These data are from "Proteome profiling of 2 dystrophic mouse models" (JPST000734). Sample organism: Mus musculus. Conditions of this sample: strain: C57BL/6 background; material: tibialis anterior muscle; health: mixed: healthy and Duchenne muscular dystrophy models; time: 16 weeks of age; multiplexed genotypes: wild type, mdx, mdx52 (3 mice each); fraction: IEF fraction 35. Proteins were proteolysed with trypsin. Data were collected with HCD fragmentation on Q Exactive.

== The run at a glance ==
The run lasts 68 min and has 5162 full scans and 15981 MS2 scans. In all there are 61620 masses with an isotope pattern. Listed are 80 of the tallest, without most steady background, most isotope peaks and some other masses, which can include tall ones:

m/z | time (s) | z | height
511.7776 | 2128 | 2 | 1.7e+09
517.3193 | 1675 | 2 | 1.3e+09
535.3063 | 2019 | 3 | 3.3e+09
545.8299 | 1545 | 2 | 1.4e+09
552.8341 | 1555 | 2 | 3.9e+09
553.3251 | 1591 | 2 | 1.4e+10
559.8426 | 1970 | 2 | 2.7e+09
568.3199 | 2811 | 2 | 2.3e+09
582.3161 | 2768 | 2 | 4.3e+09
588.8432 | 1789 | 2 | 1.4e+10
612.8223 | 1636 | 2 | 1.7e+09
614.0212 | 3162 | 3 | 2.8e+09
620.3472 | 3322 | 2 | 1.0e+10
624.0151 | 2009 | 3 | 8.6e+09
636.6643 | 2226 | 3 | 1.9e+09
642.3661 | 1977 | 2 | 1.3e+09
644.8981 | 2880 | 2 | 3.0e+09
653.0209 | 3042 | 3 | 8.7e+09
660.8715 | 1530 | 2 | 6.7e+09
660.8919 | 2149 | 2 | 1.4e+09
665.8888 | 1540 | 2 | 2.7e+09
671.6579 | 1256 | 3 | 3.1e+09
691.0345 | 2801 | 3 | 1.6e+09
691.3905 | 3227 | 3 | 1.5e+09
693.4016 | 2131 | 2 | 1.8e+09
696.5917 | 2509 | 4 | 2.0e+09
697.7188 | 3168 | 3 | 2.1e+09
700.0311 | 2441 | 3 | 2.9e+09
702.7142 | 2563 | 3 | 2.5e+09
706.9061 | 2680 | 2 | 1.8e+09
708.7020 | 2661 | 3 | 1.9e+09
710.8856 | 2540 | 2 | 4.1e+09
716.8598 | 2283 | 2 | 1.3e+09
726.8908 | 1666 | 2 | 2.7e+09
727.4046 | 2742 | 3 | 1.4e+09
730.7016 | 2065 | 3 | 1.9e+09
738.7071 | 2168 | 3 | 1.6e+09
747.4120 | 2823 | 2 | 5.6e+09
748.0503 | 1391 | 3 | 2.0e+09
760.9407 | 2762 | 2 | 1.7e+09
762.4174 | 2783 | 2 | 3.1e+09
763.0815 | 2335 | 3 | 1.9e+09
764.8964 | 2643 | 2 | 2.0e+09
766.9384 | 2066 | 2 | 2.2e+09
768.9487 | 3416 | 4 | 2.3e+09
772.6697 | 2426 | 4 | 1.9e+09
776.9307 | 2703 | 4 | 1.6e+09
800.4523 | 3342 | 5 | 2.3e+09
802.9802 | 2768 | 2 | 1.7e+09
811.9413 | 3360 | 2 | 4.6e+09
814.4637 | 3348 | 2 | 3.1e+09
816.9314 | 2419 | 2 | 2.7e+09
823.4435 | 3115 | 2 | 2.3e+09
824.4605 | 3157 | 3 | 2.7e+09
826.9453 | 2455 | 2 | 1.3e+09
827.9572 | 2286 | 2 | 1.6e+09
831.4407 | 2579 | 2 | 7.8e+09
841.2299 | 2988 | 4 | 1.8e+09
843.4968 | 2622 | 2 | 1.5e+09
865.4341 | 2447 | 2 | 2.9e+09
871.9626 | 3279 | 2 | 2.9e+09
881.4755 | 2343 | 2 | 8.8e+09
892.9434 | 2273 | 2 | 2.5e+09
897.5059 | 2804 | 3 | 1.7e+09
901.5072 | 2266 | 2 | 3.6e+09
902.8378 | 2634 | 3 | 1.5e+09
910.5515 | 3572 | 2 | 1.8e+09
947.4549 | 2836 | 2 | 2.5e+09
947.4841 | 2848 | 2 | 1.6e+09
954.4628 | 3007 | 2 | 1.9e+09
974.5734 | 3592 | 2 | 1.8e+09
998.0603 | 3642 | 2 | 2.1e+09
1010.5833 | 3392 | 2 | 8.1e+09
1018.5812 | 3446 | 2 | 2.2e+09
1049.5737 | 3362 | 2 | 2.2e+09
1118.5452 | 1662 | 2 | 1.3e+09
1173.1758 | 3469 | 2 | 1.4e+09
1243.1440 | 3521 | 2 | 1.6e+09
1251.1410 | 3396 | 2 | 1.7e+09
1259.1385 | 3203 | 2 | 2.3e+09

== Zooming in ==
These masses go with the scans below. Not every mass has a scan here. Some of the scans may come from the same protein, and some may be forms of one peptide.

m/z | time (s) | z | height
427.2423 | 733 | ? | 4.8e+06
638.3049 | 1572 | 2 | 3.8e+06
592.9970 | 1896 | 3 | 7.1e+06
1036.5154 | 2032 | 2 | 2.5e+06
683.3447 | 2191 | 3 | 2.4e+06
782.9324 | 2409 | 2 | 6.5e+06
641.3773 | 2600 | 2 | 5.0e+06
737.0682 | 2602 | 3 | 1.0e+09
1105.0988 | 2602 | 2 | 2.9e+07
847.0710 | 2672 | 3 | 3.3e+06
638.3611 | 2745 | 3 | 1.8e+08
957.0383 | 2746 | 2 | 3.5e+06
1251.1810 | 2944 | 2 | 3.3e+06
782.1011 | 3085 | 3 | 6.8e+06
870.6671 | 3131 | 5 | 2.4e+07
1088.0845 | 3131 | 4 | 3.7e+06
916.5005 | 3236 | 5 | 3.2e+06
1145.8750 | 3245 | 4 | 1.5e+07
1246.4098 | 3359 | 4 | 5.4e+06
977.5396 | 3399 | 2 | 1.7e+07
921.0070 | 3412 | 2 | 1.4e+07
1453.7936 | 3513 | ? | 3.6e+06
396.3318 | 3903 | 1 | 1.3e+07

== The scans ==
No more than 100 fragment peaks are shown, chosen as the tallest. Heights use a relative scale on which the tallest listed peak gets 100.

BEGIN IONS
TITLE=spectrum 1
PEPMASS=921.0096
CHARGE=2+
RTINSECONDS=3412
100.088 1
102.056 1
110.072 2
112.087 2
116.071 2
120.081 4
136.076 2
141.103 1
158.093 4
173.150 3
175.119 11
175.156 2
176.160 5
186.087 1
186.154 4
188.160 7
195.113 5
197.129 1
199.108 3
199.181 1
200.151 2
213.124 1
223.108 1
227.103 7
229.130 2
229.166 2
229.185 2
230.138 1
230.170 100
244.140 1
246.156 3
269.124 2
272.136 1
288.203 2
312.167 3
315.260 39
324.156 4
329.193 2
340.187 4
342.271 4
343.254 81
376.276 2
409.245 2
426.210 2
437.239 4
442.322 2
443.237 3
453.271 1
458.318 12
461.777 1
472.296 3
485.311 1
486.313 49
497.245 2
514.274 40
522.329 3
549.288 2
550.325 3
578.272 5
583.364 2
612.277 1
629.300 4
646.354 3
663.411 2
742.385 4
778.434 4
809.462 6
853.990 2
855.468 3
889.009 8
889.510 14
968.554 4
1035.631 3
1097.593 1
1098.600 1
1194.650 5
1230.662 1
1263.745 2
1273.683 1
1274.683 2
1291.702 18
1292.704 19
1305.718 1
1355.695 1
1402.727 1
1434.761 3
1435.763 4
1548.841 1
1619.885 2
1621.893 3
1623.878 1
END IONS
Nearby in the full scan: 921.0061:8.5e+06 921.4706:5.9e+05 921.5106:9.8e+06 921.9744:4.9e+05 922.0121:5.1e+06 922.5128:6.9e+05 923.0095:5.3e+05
Top candidate: [+229.1629]-LE[+14.0157]PPELILDANM[+15.9949]AR
Match confidence: very likely, 90%
Assigned peaks:
ion	m/z
imm E	102.056
imm R-NH3	112.087
y1-NH3	158.093
y1	175.119
y2-NH3	229.130
whole tag	230.170
y2	246.156
a1	315.260
internal-PPE	324.156
y3-CH4SO	329.193
internal-PEL	340.187
b1	343.254
internal-PPEL	437.239
y4-CH4SO	443.237
internal-PELI	453.271
a2	458.318
b2	486.313
y5-CH4SO	514.274
internal-PPELI	550.325
y5	578.272
b3	583.364
y6-CH4SO	629.300
internal-PPELIL	663.411
y7-CH4SO	742.385
b5	809.462
y8-CH4SO	855.468
precursor-CH4SO++	889.009
precursor-CH4SO++ 13C	889.510
y9-CH4SO	968.554
b7	1035.631
y10-CH4SO	1097.593
y10-CH4SO 13C	1098.600
y11-CH4SO	1194.650
b9	1263.745
y12-CH4SO	1291.702
y12-CH4SO 13C	1292.704
y12	1355.695
y13-CH4SO	1434.761
y13-CH4SO 13C	1435.763

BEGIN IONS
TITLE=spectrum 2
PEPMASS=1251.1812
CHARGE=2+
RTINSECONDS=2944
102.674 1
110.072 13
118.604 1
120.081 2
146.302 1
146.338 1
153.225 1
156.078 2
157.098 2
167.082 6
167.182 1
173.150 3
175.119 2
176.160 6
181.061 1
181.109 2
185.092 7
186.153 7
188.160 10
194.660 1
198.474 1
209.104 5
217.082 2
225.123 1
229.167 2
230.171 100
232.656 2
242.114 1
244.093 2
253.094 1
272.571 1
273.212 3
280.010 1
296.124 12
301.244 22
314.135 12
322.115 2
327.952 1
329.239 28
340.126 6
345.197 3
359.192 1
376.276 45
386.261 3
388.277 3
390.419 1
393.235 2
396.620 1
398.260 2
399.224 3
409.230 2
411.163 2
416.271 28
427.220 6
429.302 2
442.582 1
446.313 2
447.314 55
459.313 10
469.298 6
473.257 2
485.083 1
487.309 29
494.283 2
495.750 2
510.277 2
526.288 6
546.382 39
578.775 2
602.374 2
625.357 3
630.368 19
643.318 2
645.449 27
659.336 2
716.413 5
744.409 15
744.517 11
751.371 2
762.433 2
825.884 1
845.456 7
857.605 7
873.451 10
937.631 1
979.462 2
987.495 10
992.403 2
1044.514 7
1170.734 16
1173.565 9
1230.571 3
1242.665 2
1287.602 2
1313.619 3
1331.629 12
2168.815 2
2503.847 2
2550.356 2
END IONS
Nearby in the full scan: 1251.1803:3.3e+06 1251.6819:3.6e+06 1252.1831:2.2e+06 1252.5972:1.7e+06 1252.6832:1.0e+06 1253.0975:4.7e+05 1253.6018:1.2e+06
Top candidate: [+229.1629]-VSAE[+14.0157]NENGEGTPSEIVVVAK[+229.1629]
Match confidence: very likely, 90%
Assigned peaks:
ion	m/z
internal-PS-CO	157.098
internal-PS-H2O	167.082
internal-PS	185.092
internal-SE	217.082
whole tag	230.171
internal-NE	244.093
internal-PSE-H2O	296.124
a1	301.244
internal-PSE	314.135
b1	329.239
y1	376.276
a2	388.277
b2-H2O	398.260
b2	416.271
internal-PSEI	427.220
y2-H2O	429.302
y2	447.314
a3	459.313
b3-H2O	469.298
b3	487.309
internal-PSEIV	526.288
y3	546.382
a4	602.374
internal-PSEIVV	625.357
b4	630.368
y4	645.449
a5	716.413
b5	744.409
y5	744.517
a6	845.456
y6	857.605
b6	873.451
b7	987.495
b8	1044.514
y9	1170.734
b9	1173.565
b10	1230.571
precursor-NH3++	1242.665
b11-H2O	1313.619
b11	1331.629

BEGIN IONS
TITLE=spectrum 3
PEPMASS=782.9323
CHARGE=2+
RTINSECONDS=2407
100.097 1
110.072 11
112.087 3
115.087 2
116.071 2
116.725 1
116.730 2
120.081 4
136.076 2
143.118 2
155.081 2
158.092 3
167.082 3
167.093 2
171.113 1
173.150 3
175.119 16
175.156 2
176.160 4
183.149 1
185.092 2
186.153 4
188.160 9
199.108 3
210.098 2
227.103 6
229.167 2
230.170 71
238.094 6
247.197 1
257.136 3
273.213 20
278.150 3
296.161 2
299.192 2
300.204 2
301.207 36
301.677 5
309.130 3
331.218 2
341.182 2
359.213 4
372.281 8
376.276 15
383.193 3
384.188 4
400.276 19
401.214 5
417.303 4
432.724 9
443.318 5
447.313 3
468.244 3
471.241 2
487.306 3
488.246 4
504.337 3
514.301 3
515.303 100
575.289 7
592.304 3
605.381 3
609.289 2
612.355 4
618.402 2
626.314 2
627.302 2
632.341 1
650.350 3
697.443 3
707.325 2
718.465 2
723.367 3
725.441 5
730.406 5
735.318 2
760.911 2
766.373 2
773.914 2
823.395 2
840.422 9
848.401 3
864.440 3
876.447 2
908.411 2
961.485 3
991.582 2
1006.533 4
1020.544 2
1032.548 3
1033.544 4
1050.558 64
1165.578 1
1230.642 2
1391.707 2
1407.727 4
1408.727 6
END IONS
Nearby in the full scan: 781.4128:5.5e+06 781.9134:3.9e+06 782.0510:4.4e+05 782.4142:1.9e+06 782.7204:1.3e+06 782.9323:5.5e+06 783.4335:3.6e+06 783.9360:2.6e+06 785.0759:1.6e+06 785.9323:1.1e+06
Top candidate: [+229.1629]-AVDPLGPPTSPER
Match confidence: near certain, 99%
Assigned peaks:
ion	m/z
imm R-NH3	112.087
internal-LG-CO	143.118
internal-GP	155.081
y1-NH3	158.092
internal-SP-H2O	167.082
internal-LG	171.113
y1	175.119
internal-SP	185.092
internal-PT	199.108
internal-PE	227.103
whole tag	230.170
a1	273.213
internal-PPT-H2O	278.150
internal-PPT	296.161
b1	301.207
a2	372.281
internal-DPLG	383.193
y3-NH3	384.188
b2	400.276
y3	401.214
a3	487.306
y4	488.246
b3	515.303
internal-PPTSPE	609.289
b4	612.355
a5	697.443
b5	725.441
y7-NH3	766.373
y8-NH3	823.395
y8	840.422
y10-H2O	1032.548
y10-H2O 13C	1033.544
y10	1050.558
y11	1165.578

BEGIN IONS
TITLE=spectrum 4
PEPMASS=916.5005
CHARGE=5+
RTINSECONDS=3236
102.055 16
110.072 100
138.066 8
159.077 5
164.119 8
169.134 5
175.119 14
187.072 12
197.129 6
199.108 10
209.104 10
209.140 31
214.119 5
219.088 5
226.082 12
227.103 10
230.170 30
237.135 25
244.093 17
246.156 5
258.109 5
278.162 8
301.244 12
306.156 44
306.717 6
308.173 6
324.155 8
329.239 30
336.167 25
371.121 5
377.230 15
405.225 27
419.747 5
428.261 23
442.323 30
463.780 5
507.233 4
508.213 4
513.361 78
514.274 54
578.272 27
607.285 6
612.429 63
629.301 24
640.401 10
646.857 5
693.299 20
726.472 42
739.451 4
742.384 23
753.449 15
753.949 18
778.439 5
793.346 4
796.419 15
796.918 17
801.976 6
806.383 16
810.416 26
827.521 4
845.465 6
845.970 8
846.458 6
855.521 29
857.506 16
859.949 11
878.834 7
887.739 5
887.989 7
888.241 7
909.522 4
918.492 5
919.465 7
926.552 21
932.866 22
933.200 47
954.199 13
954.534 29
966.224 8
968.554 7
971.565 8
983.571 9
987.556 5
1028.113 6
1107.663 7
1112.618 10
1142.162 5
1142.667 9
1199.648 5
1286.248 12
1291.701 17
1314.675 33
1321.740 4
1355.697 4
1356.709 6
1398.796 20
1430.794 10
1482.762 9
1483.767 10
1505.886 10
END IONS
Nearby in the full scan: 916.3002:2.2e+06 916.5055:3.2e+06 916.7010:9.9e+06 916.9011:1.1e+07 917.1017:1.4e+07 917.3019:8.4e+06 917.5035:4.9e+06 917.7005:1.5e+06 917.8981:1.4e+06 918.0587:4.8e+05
Against scan 1, this peptide measures about 2737.46 Da heavier. Shared peaks include scan 1's y1, y2, y5 and y12.
Top candidate: [+229.1629]-VLAVNEAGESDPAHVPEPVLVK[+229.1629]DRLEPPELILDANM[+15.9949]AR
Match confidence: near certain, 99%
Assigned peaks:
ion	m/z
imm E	102.055
imm H	110.072
internal-GE-CO	159.077
internal-VP-CO	169.134
y1	175.119
internal-GE	187.072
internal-VP	197.129
internal-PE-CO	199.108
internal-AH	209.104
internal-HV-CO	209.140
internal-VN	214.119
internal-NE-H2O	226.082
internal-PE	227.103
whole tag	230.170
internal-HV	237.135
internal-NE	244.093
y2	246.156
internal-EAG	258.109
a1	301.244
internal-PAH	306.156
internal-AHV	308.173
internal-PEP	324.155
b1	329.239
internal-PAHV	405.225
b2	442.323
y4	507.233
b3	513.361
y5-CH4SO	514.274
y5	578.272
b4	612.429
y6-CH4SO	629.301
y6	693.299
b5	726.472
y7-CH4SO	742.384
y7	806.383
b14++	810.416
a6	827.521
b6	855.521
b15++	859.949
y21+++	878.834
b7-NH3	909.522
y8	919.465
b7	926.552
y23+++	954.199
y23+++ 13C	954.534
y9-CH4SO	968.554
b8	983.571
b9	1112.618
b10	1199.648
y12-CH4SO	1291.701
b11	1314.675
y12	1355.697
y12 13C	1356.709
y23-CH4SO++	1398.796
y23++	1430.794
b13	1482.762
b13 13C	1483.767

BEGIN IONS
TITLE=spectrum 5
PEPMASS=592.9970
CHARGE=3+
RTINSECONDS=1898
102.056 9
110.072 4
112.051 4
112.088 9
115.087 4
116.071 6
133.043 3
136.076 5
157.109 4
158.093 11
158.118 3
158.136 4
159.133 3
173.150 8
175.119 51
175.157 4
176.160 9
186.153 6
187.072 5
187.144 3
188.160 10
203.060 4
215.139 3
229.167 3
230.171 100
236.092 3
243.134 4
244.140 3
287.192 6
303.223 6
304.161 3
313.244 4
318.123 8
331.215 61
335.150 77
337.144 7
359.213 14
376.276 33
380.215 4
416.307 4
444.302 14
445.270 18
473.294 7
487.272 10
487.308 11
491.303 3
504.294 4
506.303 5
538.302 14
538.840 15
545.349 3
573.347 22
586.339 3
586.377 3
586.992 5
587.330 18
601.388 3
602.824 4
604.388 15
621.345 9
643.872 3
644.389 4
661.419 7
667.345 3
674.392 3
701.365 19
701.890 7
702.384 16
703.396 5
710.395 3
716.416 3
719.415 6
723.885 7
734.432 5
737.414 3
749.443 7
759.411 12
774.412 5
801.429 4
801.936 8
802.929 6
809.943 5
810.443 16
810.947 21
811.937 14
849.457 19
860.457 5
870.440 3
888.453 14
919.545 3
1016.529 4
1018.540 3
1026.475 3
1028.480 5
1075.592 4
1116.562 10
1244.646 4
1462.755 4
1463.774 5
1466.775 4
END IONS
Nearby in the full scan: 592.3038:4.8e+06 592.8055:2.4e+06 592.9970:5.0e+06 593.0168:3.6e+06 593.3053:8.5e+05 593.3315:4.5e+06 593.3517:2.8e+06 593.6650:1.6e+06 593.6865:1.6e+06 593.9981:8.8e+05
Top candidate: [+229.1629]-TIEEGELDK[+229.1629]ER
Match confidence: near certain, 99%
Assigned peaks:
ion	m/z
imm E	102.056
imm R-NH3	112.088
y1-H2O	157.109
y1-NH3	158.093
y1	175.119
whole tag	230.171
a1	303.223
y2	304.161
b1	331.215
y4-NH3++	380.215
a2	416.307
b2	444.302
y5++	445.270
y7++	538.302
a3	545.349
b3	573.347
internal-LDK[+229.1629]	586.377
precursor-H2O+++	586.992
y8++	602.824
y3-NH3	644.389
y3	661.419
y9++	667.345
a4	674.392
b4	702.384
y10++	723.885
b9++	737.414
b5	759.411
b10++	801.936
a6	860.457
b6-H2O	870.440
b6	888.453
y7	1075.592
b8	1116.562

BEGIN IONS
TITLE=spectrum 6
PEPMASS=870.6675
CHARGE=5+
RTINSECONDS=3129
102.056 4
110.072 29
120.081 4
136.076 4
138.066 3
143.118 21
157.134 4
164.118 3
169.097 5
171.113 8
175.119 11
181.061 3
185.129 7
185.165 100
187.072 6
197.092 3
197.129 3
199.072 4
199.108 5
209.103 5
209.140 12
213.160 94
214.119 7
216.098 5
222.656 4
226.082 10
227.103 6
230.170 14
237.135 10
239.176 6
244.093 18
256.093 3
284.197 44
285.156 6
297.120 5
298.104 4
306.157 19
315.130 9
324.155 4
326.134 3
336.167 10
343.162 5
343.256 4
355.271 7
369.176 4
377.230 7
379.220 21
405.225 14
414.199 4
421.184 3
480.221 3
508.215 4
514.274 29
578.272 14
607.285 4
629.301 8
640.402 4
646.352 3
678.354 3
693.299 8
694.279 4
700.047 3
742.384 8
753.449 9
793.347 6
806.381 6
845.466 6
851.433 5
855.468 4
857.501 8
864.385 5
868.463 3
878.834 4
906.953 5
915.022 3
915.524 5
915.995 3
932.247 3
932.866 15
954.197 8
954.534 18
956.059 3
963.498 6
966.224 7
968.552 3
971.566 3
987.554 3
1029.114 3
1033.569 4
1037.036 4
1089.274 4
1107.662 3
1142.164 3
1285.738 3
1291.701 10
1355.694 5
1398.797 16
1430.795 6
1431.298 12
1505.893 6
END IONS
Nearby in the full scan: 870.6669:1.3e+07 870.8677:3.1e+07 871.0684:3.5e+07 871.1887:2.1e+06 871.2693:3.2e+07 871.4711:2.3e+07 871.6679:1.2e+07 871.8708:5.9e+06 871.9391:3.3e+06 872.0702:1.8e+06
Relative to scan 4, this peptide measures about 229.16 Da lighter. Shared peaks include scan 4's y1, y5, y6, y7, y12, y21+++, y23++ and y23+++. Moved by the same mass: scan 4's b2 to 213.160, b3 to 284.197.
Top candidate: VLAVNEAGESDPAHVPEPVLVK[+229.1629]DRLEPPELILDANM[+15.9949]AR
Match confidence: very likely, 90%
Assigned peaks:
ion	m/z
imm E	102.056
imm H	110.072
y1	175.119
a2	185.165
b2	213.160
whole tag	230.170
b3	284.197
internal-AVN	285.156
internal-NEA-H2O	297.120
internal-PAH	306.157
internal-NEA	315.130
internal-PEP	324.155
internal-VNE	343.162
internal-PAHV	405.225
internal-AVNE	414.199
internal-DPAH	421.184
y5-CH4SO	514.274
y5	578.272
y6-CH4SO	629.301
y12-CH4SO++	646.352
y12++	678.354
y6	693.299
y7-CH4SO	742.384
y7	806.381
y8-CH4SO	855.468
y15-H2O++	868.463
y21+++	878.834
y23+++	954.197
y23+++ 13C	954.534
y9-CH4SO	968.552
y12-CH4SO	1291.701
y12	1355.694
y23-CH4SO++	1398.797
y23++	1430.795
y23++ 13C	1431.298

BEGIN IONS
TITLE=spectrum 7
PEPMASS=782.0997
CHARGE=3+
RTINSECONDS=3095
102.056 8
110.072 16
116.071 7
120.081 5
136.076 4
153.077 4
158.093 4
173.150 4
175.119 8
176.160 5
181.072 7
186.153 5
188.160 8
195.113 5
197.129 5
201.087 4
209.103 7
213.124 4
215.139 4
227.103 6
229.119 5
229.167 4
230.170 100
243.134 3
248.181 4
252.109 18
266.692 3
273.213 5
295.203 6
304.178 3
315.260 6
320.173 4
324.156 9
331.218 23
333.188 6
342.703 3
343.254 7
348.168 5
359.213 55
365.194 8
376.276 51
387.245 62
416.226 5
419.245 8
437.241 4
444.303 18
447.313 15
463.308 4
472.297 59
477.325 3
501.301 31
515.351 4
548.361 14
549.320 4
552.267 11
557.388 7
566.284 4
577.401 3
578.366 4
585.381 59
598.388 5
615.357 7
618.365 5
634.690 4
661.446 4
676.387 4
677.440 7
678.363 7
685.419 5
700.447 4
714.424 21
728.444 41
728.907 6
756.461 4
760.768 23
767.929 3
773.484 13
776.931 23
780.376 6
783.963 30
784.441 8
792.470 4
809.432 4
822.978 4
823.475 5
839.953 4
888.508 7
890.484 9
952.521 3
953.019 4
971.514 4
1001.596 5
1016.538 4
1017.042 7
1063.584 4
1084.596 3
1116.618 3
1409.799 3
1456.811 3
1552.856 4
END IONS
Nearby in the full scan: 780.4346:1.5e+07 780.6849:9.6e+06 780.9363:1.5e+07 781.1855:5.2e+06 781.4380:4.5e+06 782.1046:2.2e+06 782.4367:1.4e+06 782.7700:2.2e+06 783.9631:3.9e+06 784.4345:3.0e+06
Top candidate: [+229.1629]-EILE[+14.0157]PPEIDLDASM[+15.9949]RK[+229.1629]
Match confidence: toss-up, 45%
Alternatives: [+229.1629]-EILEPPE[+14.0157]IDLDASM[+15.9949]RK[+229.1629] (long shot, 30%); [+229.1629]-EILEPPEID[+14.0157]LDASM[+15.9949]RK[+229.1629] (long shot, 10%); other (long shot, 15%)
The doubt is over which residue is modified.
Assigned peaks, taking the likeliest candidate:
ion	m/z
imm E	102.056
whole tag	230.170
y2++	266.692
internal-PPE	324.156
a1	331.218
b1	359.213
y1	376.276
y5-CH4SO++	387.245
y5++	419.245
internal-PPEI	437.241
a2	444.303
b2	472.297
y2-NH3	515.351
internal-PPEID	552.267
a3	557.388
b3	585.381
a4	700.447
b4	728.444
precursor-CH4SO+++	760.768
y5-CH4SO	773.484
y6-CH4SO	888.508
y7-CH4SO	1001.596
y8-CH4SO	1116.618
y12-CH4SO	1552.856

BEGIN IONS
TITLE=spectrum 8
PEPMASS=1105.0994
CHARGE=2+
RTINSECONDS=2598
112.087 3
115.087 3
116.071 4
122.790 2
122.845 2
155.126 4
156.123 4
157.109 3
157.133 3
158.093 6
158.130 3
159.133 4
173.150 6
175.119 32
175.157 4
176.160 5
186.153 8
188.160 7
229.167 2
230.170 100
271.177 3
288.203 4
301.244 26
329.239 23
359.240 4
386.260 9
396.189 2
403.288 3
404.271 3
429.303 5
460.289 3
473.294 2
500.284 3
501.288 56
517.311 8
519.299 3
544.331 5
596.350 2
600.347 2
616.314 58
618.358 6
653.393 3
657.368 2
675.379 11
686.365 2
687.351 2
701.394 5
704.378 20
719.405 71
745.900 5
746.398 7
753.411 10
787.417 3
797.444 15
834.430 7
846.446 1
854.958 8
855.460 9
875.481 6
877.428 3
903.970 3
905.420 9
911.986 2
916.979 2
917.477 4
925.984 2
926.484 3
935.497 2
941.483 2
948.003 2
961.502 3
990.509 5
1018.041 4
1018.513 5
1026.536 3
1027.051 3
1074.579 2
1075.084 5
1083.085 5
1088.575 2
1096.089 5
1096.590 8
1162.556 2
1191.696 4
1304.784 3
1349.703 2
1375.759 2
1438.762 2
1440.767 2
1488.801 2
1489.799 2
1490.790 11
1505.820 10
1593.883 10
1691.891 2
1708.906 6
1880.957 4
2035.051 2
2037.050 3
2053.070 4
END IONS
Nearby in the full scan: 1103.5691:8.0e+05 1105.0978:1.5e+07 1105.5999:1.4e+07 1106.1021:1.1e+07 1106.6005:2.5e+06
Top candidate: [+229.1629]-VGDDAW[+31.9898]IK[+229.1629]DTTGTALR
Match confidence: very likely, 90%
Assigned peaks:
ion	m/z
imm R-NH3	112.087
y1-H2O	157.109
y1-NH3	158.093
y1	175.119
whole tag	230.170
y2-NH3	271.177
y2	288.203
a1	301.244
b1	329.239
y3	359.240
b2	386.260
y4	460.289
a3	473.294
y5-NH3	500.284
b3	501.288
y5	517.311
y9++	596.350
y6-H2O	600.347
b4	616.314
y6	618.358
b5	687.351
y7-H2O	701.394
y7	719.405
b9++	745.900
b9++ 13C	746.398
y11-NH3++	753.411
b10-H2O++	787.417
y12++	797.444
y8	834.430
y13-NH3++	846.446
y13++	854.958
y13++ 13C	855.460
a6	877.428
b6	905.420
b13-H2O++	916.979
b13-H2O++ 13C	917.477
b13++	925.984
b13++ 13C	926.484
b14++	961.502
a7	990.509
b15++	1018.041
b7	1018.513
precursor-H2O++	1096.089
precursor-NH3++	1096.590
y9	1191.696
y10	1304.784
b8	1375.759
b9	1490.790
y11-NH3	1505.820
y12	1593.883
y13-NH3	1691.891
y13	1708.906
y15	1880.957

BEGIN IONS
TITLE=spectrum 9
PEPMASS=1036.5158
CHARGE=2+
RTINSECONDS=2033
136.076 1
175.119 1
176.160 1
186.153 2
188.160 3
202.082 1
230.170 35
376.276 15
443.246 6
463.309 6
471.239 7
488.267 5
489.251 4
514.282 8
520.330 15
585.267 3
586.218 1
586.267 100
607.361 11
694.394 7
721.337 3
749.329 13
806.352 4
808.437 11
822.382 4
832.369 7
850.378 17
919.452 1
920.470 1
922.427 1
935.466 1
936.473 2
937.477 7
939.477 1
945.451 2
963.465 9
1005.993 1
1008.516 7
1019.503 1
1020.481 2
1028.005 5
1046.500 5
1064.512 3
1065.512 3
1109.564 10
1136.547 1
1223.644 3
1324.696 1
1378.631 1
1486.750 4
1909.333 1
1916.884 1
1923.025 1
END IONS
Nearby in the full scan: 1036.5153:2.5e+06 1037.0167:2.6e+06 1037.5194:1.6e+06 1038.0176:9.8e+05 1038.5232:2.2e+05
Top candidate: [+229.1629]-DSGD[-18.0106]YTITAENSSGSK[+229.1629]
Match confidence: likely, 70%
Alternatives: [+229.1629]-D[-18.0106]SGDYTITAENSSGSK[+229.1629] (long shot, 15%); other (long shot, 15%)
The doubt is over which residue is modified.
Assigned peaks, taking the likeliest candidate:
ion	m/z
imm Y	136.076
internal-NS	202.082
whole tag	230.170
y1	376.276
y2	463.309
b3-H2O	471.239
b3	489.251
y3	520.330
b4	586.267
y4	607.361
y5	694.394
a5	721.337
b5	749.329
y6	808.437
a6	822.382
b6-H2O	832.369
b6	850.378
a7	935.466
y7	937.477
b7-H2O	945.451
b7	963.465
y8	1008.516
precursor-NH3++	1028.005
b8-H2O	1046.500
b8	1064.512
b8 13C	1065.512
y9	1109.564
b11	1378.631
y12	1486.750

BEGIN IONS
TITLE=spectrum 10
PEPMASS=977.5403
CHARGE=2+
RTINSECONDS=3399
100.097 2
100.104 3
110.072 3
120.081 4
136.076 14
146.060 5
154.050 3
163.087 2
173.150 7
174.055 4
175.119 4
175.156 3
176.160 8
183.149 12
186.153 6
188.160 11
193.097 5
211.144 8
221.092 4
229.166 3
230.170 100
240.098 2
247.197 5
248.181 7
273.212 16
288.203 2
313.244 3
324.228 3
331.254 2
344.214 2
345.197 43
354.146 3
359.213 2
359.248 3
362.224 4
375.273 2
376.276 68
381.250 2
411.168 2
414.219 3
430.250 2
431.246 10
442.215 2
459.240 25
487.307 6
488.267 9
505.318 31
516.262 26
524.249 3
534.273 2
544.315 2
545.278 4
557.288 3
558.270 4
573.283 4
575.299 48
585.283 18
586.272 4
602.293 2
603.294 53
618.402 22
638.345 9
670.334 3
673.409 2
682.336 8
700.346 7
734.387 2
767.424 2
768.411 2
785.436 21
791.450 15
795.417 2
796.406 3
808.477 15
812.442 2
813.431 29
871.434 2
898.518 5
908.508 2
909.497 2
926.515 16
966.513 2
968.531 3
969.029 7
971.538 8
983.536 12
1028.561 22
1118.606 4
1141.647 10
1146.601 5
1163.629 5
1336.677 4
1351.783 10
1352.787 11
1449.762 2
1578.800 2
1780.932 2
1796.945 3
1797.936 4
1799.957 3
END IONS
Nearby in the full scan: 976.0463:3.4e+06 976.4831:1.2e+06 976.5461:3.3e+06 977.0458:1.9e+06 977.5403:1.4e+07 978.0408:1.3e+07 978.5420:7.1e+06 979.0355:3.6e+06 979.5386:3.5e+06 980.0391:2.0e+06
Top candidate: [+229.1629]-DNGSPILGYW[+3.9949]LEK[+229.1629]
Match confidence: very likely, 90%
Assigned peaks:
ion	m/z
imm Y	136.076
internal-PI-CO	183.149
internal-GY-CO	193.097
internal-PI	211.144
internal-GY	221.092
whole tag	230.170
internal-PIL	324.228
b1	345.197
internal-YW[+3.9949]	354.146
y1-NH3	359.248
y1	376.276
internal-PILG	381.250
internal-GYW[+3.9949]	411.168
a2	431.246
b2-NH3	442.215
b2	459.240
y2-H2O	487.307
a3	488.267
y2	505.318
b3	516.262
internal-LGYW[+3.9949]	524.249
internal-PILGY	544.315
a4	575.299
b4-H2O	585.283
b4-NH3	586.272
b4	603.294
y3	618.402
b5-H2O	682.336
b5	700.346
internal-PILGYW[+3.9949]	734.387
a6	785.436
y4-NH3	791.450
b6-H2O	795.417
b6-NH3	796.406
y4	808.477
b6	813.431
a7	898.518
b7-H2O	908.508
b7	926.515
b8-NH3	966.513
precursor-H2O++	968.531
precursor-NH3++	969.029
y5	971.538
b8	983.536
y6	1028.561
a9	1118.606
y7	1141.647
b9	1146.601
b10	1336.677
y9	1351.783
y9 13C	1352.787
b11	1449.762
b12	1578.800

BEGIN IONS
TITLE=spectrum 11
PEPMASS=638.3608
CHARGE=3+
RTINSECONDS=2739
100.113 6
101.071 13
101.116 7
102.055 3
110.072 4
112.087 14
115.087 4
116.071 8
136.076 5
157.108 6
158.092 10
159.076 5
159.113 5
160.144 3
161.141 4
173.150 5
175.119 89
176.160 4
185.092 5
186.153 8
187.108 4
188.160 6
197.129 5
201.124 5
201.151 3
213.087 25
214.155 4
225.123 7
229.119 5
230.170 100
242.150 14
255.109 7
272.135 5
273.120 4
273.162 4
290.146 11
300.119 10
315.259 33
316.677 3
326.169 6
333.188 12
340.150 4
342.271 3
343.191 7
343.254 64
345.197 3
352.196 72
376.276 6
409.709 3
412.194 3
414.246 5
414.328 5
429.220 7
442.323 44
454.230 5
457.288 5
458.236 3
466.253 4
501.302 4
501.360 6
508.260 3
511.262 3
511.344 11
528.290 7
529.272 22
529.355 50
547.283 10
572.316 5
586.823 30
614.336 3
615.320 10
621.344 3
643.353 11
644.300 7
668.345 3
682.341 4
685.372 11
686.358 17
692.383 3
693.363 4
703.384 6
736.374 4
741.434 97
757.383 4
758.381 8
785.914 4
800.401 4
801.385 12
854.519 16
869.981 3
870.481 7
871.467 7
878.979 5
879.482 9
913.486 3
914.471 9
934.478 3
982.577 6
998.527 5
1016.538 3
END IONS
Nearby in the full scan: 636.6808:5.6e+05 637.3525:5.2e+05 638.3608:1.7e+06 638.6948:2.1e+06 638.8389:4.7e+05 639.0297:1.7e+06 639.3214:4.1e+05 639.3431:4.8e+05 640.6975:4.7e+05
Top candidate: [+229.1629]-IVSPDLQLDASVRDR
Match confidence: near certain, 99%
Assigned peaks:
ion	m/z
imm Q	101.071
imm R-NH3	112.087
y1-H2O	157.108
y1-NH3	158.092
internal-AS	159.076
internal-VS-CO	159.113
y1	175.119
internal-SP	185.092
internal-VS	187.108
internal-DL-CO	201.124
internal-PD	213.087
internal-LQ-CO	214.155
internal-DL	229.119
whole tag	230.170
internal-LQ	242.150
y2-H2O	272.135
y2-NH3	273.120
y4++	273.162
y2	290.146
internal-SPD	300.119
a1	315.259
y5++	316.677
internal-PDL	326.169
y6-H2O++	343.191
b1	343.254
y6++	352.196
y7++	409.709
internal-ASVR	414.246
a2	414.328
y3-NH3	429.220
b2	442.323
internal-PDLQ	454.230
internal-SVRD	458.236
y8++	466.253
a3	501.360
b3-H2O	511.344
y4-NH3	528.290
b3	529.355
y10++	586.823
y5-H2O	614.336
y5-NH3	615.320
internal-PDLQLD	682.341
y6-H2O	685.372
y6-NH3	686.358
y6	703.384
y13++	736.374
b5	741.434
y14++	785.914
y7-H2O	800.401
y7-NH3	801.385
b6	854.519
b14++	869.981
b14++ 13C	870.481
y8-H2O	913.486
y8-NH3	914.471
b7	982.577

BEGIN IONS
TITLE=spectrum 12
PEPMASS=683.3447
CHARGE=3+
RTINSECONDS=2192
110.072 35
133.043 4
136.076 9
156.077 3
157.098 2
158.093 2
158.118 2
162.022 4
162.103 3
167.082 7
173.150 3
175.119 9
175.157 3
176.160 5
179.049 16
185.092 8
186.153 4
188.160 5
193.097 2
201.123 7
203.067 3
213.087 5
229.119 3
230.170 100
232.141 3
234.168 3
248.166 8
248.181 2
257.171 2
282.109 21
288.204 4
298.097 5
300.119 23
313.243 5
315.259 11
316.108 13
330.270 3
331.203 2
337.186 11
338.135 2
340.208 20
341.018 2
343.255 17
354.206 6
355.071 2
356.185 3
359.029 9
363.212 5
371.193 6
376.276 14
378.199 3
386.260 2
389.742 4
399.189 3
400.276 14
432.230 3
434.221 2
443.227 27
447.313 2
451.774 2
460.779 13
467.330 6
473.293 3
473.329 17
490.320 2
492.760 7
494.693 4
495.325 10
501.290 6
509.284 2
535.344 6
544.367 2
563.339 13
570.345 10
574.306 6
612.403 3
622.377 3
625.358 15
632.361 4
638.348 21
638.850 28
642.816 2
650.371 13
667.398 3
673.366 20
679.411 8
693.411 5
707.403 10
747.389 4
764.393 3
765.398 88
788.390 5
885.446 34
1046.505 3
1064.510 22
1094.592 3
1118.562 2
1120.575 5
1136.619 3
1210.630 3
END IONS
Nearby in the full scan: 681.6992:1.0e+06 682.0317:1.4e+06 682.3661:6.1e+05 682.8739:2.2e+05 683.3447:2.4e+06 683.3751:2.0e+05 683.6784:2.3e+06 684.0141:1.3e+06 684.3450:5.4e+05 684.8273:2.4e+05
Top candidate: [+229.1629]-IGYSDPSDVPDK[+229.1629]HC[+57.0215]
Match confidence: near certain, 99%
Assigned peaks:
ion	m/z
imm H	110.072
imm C(cam)	133.043
imm Y	136.076
internal-PS-CO	157.098
internal-PS-H2O	167.082
y1	179.049
internal-PS	185.092
internal-SD	203.067
internal-DP	213.087
whole tag	230.170
internal-SDP-H2O	282.109
y2-H2O	298.097
internal-SDP	300.119
a1	315.259
y2	316.108
y3++	337.186
b1	343.255
internal-PSDV	399.189
b2	400.276
y5-H2O++	434.221
y5++	443.227
internal-K[+229.1629]H-CO	467.330
internal-DK[+229.1629]	473.293
y6++	492.760
internal-K[+229.1629]H	495.325
a3	535.344
b3	563.339
internal-PDK[+229.1629]	570.345
a4	622.377
b4-H2O	632.361
b4	650.371
y3	673.366
internal-PDK[+229.1629]H	707.403
b5-H2O	747.389
b5	765.398
y4	788.390
y5	885.446
b8-H2O	1046.505
b8	1064.510

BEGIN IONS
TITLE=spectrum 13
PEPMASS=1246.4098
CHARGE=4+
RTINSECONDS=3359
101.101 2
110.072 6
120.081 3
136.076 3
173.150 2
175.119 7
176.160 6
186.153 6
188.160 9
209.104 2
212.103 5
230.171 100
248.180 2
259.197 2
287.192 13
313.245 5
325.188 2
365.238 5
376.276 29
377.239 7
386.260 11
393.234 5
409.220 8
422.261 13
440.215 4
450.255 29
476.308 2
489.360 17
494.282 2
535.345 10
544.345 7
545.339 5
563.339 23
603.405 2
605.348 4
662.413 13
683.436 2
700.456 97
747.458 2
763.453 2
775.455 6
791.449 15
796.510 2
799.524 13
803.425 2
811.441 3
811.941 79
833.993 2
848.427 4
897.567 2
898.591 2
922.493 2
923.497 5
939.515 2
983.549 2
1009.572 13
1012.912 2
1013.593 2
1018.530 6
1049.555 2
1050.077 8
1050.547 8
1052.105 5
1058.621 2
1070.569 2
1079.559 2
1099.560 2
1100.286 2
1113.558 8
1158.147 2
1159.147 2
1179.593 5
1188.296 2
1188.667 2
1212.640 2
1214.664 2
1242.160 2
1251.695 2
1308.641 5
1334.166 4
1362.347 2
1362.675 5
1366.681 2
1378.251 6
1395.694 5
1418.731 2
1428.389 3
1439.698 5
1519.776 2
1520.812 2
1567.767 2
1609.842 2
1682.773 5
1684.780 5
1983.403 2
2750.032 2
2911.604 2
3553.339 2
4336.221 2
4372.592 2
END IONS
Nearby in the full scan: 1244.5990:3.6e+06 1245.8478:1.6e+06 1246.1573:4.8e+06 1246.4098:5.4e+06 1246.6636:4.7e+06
Top candidate: [+229.1629]-GYIVEMQEEGTTDWK[+229.1629]PVN[+0.9840]EPDK[+229.1629]LLTAC[+57.0215]EC[+57.0215]VVPNLK[+229.1629] with an M+2 precursor
Match confidence: likely, 65%
Alternatives: [+229.1629]-GYIVEMQEEGTTDWK[+229.1629]PVNEPDK[+229.1629]LLTAC[+57.0215]EC[+57.0215]VVPNLK[+229.1629] with an M+3 precursor (long shot, 20%)
Either deamidation, or the instrument picked a heavier isotope.
Assigned peaks, taking the likeliest candidate:
ion	m/z
imm Y	136.076
internal-PN	212.103
whole tag	230.171
a1	259.197
b1	287.192
internal-PNL	325.188
y1	376.276
a2	422.261
b2	450.255
y2	489.360
a3	535.345
internal-WK[+229.1629]	544.345
b3	563.339
y3	603.405
b4	662.413
y4-NH3	683.436
y4	700.456
a5	763.453
b5	791.449
internal-PDK[+229.1629]LL	796.510
y5	799.524
internal-PDK[+229.1629]LLT	897.567
y6	898.591
b6	922.493
b6 13C	923.497
b7	1050.547
y14++	1052.105
y7	1058.621
y22+++	1100.286
b15++	1113.558
y16++	1158.147
b8	1179.593
b25+++	1188.296
b9	1308.641
y20++	1378.251
y10	1418.731
b21++	1439.698
y11	1519.776
b12	1567.767
b13	1682.773

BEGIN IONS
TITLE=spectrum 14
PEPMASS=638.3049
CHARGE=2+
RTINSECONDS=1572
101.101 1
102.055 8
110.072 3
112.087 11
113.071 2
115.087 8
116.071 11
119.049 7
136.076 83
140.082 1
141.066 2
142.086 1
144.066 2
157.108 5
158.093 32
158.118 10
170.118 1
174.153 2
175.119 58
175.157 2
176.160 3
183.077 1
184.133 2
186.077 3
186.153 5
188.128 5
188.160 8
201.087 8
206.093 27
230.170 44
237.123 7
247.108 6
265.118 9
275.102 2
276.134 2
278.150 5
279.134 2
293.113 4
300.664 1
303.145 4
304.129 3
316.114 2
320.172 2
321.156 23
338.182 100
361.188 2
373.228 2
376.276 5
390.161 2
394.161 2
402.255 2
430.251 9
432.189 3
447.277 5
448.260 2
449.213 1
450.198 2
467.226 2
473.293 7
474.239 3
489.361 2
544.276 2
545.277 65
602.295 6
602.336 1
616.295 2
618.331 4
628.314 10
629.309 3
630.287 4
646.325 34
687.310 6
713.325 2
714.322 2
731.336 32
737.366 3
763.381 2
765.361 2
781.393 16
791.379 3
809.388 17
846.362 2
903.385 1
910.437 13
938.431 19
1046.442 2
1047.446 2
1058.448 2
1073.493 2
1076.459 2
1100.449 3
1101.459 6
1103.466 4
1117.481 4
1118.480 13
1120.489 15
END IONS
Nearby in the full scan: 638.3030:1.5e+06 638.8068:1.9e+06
Top candidate: [+229.1629]-E[+14.0157]GDTYEYR
Match confidence: very likely, 90%
Assigned peaks:
ion	m/z
imm E	102.055
imm R-NH3	112.087
imm Y	136.076
y1-H2O	157.108
y1-NH3	158.093
y1	175.119
whole tag	230.170
internal-TY-CO	237.123
internal-TY-H2O	247.108
internal-TY	265.118
internal-YE-H2O	275.102
internal-YE	293.113
y2-H2O	320.172
y2-NH3	321.156
y2	338.182
b1	373.228
internal-TYE	394.161
a2	402.255
b2	430.251
y3-H2O	449.213
y3-NH3	450.198
y3	467.226
b3	545.277
a4	618.331
b4-H2O	628.314
y4	630.287
b4	646.325
y5-H2O	713.325
y5	731.336
a5	781.393
b5-H2O	791.379
b5	809.388
y6	846.362
y7	903.385
a6	910.437
b6	938.431

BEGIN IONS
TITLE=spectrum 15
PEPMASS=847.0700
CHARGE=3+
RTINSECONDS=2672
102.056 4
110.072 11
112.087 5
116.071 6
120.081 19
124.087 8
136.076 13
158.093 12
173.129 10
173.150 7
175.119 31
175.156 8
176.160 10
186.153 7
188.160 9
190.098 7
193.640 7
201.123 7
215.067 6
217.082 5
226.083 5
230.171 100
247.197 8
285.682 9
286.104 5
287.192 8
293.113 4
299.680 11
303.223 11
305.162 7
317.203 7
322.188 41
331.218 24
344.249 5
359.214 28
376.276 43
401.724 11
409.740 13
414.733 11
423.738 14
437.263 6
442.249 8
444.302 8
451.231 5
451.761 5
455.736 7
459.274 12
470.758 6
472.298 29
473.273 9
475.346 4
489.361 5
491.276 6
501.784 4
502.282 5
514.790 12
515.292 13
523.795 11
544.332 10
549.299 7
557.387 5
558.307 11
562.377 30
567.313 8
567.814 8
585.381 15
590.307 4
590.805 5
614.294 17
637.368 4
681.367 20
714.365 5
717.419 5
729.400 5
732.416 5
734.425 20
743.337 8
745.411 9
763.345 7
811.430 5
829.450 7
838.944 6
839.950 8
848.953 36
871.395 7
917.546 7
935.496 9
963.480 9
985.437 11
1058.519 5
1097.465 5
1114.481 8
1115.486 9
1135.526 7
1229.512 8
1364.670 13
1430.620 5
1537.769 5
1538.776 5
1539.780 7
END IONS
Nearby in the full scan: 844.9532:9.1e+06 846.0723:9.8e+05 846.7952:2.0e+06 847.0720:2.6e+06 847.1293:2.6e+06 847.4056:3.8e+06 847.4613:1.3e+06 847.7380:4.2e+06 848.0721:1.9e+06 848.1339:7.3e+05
Top candidate: [+229.1629]-RM[+15.9949]EFTVTSLDENQEYEFR
Match confidence: near certain, 99%
Assigned peaks:
ion	m/z
imm E	102.056
imm R-NH3	112.087
imm F	120.081
imm Y	136.076
y1-NH3	158.093
y1	175.119
b1++	193.640
whole tag	230.171
y2-NH3	305.162
y2	322.188
y3	451.231
b5++	455.736
b2-H2O	515.292
b8-H2O++	590.307
b8-H2O++ 13C	590.805
y4	614.294
y5	743.337
y6	871.395
y7	985.437
y8-NH3	1097.465
y8	1114.481
y8 13C	1115.486
y9	1229.512

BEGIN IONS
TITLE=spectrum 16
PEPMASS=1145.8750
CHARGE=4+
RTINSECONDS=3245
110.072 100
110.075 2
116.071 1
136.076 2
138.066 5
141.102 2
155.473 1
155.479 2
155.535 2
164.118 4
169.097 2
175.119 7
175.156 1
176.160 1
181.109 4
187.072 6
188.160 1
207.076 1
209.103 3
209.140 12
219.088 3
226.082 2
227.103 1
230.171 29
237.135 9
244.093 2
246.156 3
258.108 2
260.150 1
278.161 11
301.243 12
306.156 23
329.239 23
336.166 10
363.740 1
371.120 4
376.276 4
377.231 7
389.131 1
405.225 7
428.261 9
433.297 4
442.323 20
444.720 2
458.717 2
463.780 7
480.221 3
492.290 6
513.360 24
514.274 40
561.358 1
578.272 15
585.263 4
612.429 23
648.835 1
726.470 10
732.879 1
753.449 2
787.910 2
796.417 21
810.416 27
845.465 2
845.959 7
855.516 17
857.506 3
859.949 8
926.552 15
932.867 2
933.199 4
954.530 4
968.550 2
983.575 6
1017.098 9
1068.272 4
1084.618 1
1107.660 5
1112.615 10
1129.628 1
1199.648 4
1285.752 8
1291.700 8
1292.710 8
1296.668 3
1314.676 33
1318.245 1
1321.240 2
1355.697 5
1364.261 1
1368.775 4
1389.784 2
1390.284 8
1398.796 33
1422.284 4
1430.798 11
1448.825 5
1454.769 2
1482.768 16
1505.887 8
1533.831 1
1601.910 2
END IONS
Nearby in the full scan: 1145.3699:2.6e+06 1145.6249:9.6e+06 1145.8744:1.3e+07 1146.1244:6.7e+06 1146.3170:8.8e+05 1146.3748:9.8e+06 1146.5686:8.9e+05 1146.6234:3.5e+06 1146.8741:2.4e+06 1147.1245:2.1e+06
Top candidate: [+229.1629]-VLAVNEAGESDPAHVPEPVLVK[+229.1629]DRLEPPELILDANM[+15.9949]AR with an M+2 precursor
Match confidence: very likely, 90%
Assigned peaks:
ion	m/z
imm H	110.072
internal-PA-CO	141.102
internal-PA	169.097
y1	175.119
internal-AH-CO	181.109
internal-GE	187.072
internal-AH	209.103
internal-HV-CO	209.140
internal-NE-H2O	226.082
internal-PE	227.103
whole tag	230.171
internal-HV	237.135
internal-NE	244.093
y2	246.156
internal-EAG	258.108
a1	301.243
internal-PAH	306.156
b1	329.239
internal-GESD	389.131
internal-PAHV	405.225
b2	442.323
b3	513.360
y5-CH4SO	514.274
y5	578.272
b4	612.429
b5	726.470
b14++	810.416
b6	855.516
b15++	859.949
b7	926.552
y9-CH4SO	968.550
b8	983.575
a9	1084.618
b9	1112.615
b10	1199.648
y12-CH4SO	1291.700
y12-CH4SO 13C	1292.710
b11-H2O	1296.668
b11	1314.676
y12	1355.697
y23-CH4SO++	1398.796
y23-NH3++	1422.284
y23++	1430.798
a13	1454.769
b13	1482.768
y14-CH4SO	1533.831

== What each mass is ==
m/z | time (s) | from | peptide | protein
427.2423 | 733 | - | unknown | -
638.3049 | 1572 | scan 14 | [+229.1629]-E[+14.0157]GDTYEYR | Ttn
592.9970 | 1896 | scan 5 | [+229.1629]-TIEEGELDK[+229.1629]ER | Ttn
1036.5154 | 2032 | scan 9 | [+229.1629]-DSGD[-18.0106]YTITAENSSGSK[+229.1629] (site uncertain) | Ttn
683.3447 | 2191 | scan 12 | [+229.1629]-IGYSDPSDVPDK[+229.1629]HC[+57.0215] | Ttn
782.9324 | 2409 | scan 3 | [+229.1629]-AVDPLGPPTSPER | Ttn
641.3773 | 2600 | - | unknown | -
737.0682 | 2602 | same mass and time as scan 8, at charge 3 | [+229.1629]-VGDDAW[+31.9898]IK[+229.1629]DTTGTALR | Ttn
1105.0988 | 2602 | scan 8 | [+229.1629]-VGDDAW[+31.9898]IK[+229.1629]DTTGTALR | Ttn
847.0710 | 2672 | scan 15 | [+229.1629]-RM[+15.9949]EFTVTSLDENQEYEFR | Ttn
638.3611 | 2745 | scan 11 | [+229.1629]-IVSPDLQLDASVRDR | Ttn
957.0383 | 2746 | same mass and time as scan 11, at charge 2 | [+229.1629]-IVSPDLQLDASVRDR | Ttn
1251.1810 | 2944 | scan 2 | [+229.1629]-VSAE[+14.0157]NENGEGTPSEIVVVAK[+229.1629] | Ttn
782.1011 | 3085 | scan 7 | [+229.1629]-EILE[+14.0157]PPEIDLDASM[+15.9949]RK[+229.1629] (site uncertain) | Ttn
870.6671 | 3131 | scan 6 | VLAVNEAGESDPAHVPEPVLVK[+229.1629]DRLEPPELILDANM[+15.9949]AR | Ttn
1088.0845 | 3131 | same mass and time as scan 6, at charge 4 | VLAVNEAGESDPAHVPEPVLVK[+229.1629]DRLEPPELILDANM[+15.9949]AR | Ttn
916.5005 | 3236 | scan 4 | [+229.1629]-VLAVNEAGESDPAHVPEPVLVK[+229.1629]DRLEPPELILDANM[+15.9949]AR | Ttn
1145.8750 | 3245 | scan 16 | [+229.1629]-VLAVNEAGESDPAHVPEPVLVK[+229.1629]DRLEPPELILDANM[+15.9949]AR with an M+2 precursor | Ttn
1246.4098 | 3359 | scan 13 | [+229.1629]-GYIVEMQEEGTTDWK[+229.1629]PVN[+0.9840]EPDK[+229.1629]LLTAC[+57.0215]EC[+57.0215]VVPNLK[+229.1629] with an M+2 precursor (uncertain) | Ttn
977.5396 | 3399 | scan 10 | [+229.1629]-DNGSPILGYW[+3.9949]LEK[+229.1629] | Ttn
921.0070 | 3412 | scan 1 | [+229.1629]-LE[+14.0157]PPELILDANM[+15.9949]AR | Ttn
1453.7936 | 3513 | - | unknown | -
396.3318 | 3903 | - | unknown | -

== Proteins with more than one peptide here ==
- Scans 1, 2, 3, 4, 5, 6, 7, 8, 9, 10, 11, 12, 13, 14, 15 and 16: 14 peptides of Titin (Ttn, A2ASS6). These scans cover residues 16717-16729, 16928-16938, 17077-17089, 17527-17561, 18308-18322, 18572-18579, 18978-19015, 20348-20365, 20388-20403, 21151-21166, 21459-21472, 21744-21763 and 22503-22518 of its 35213 residues.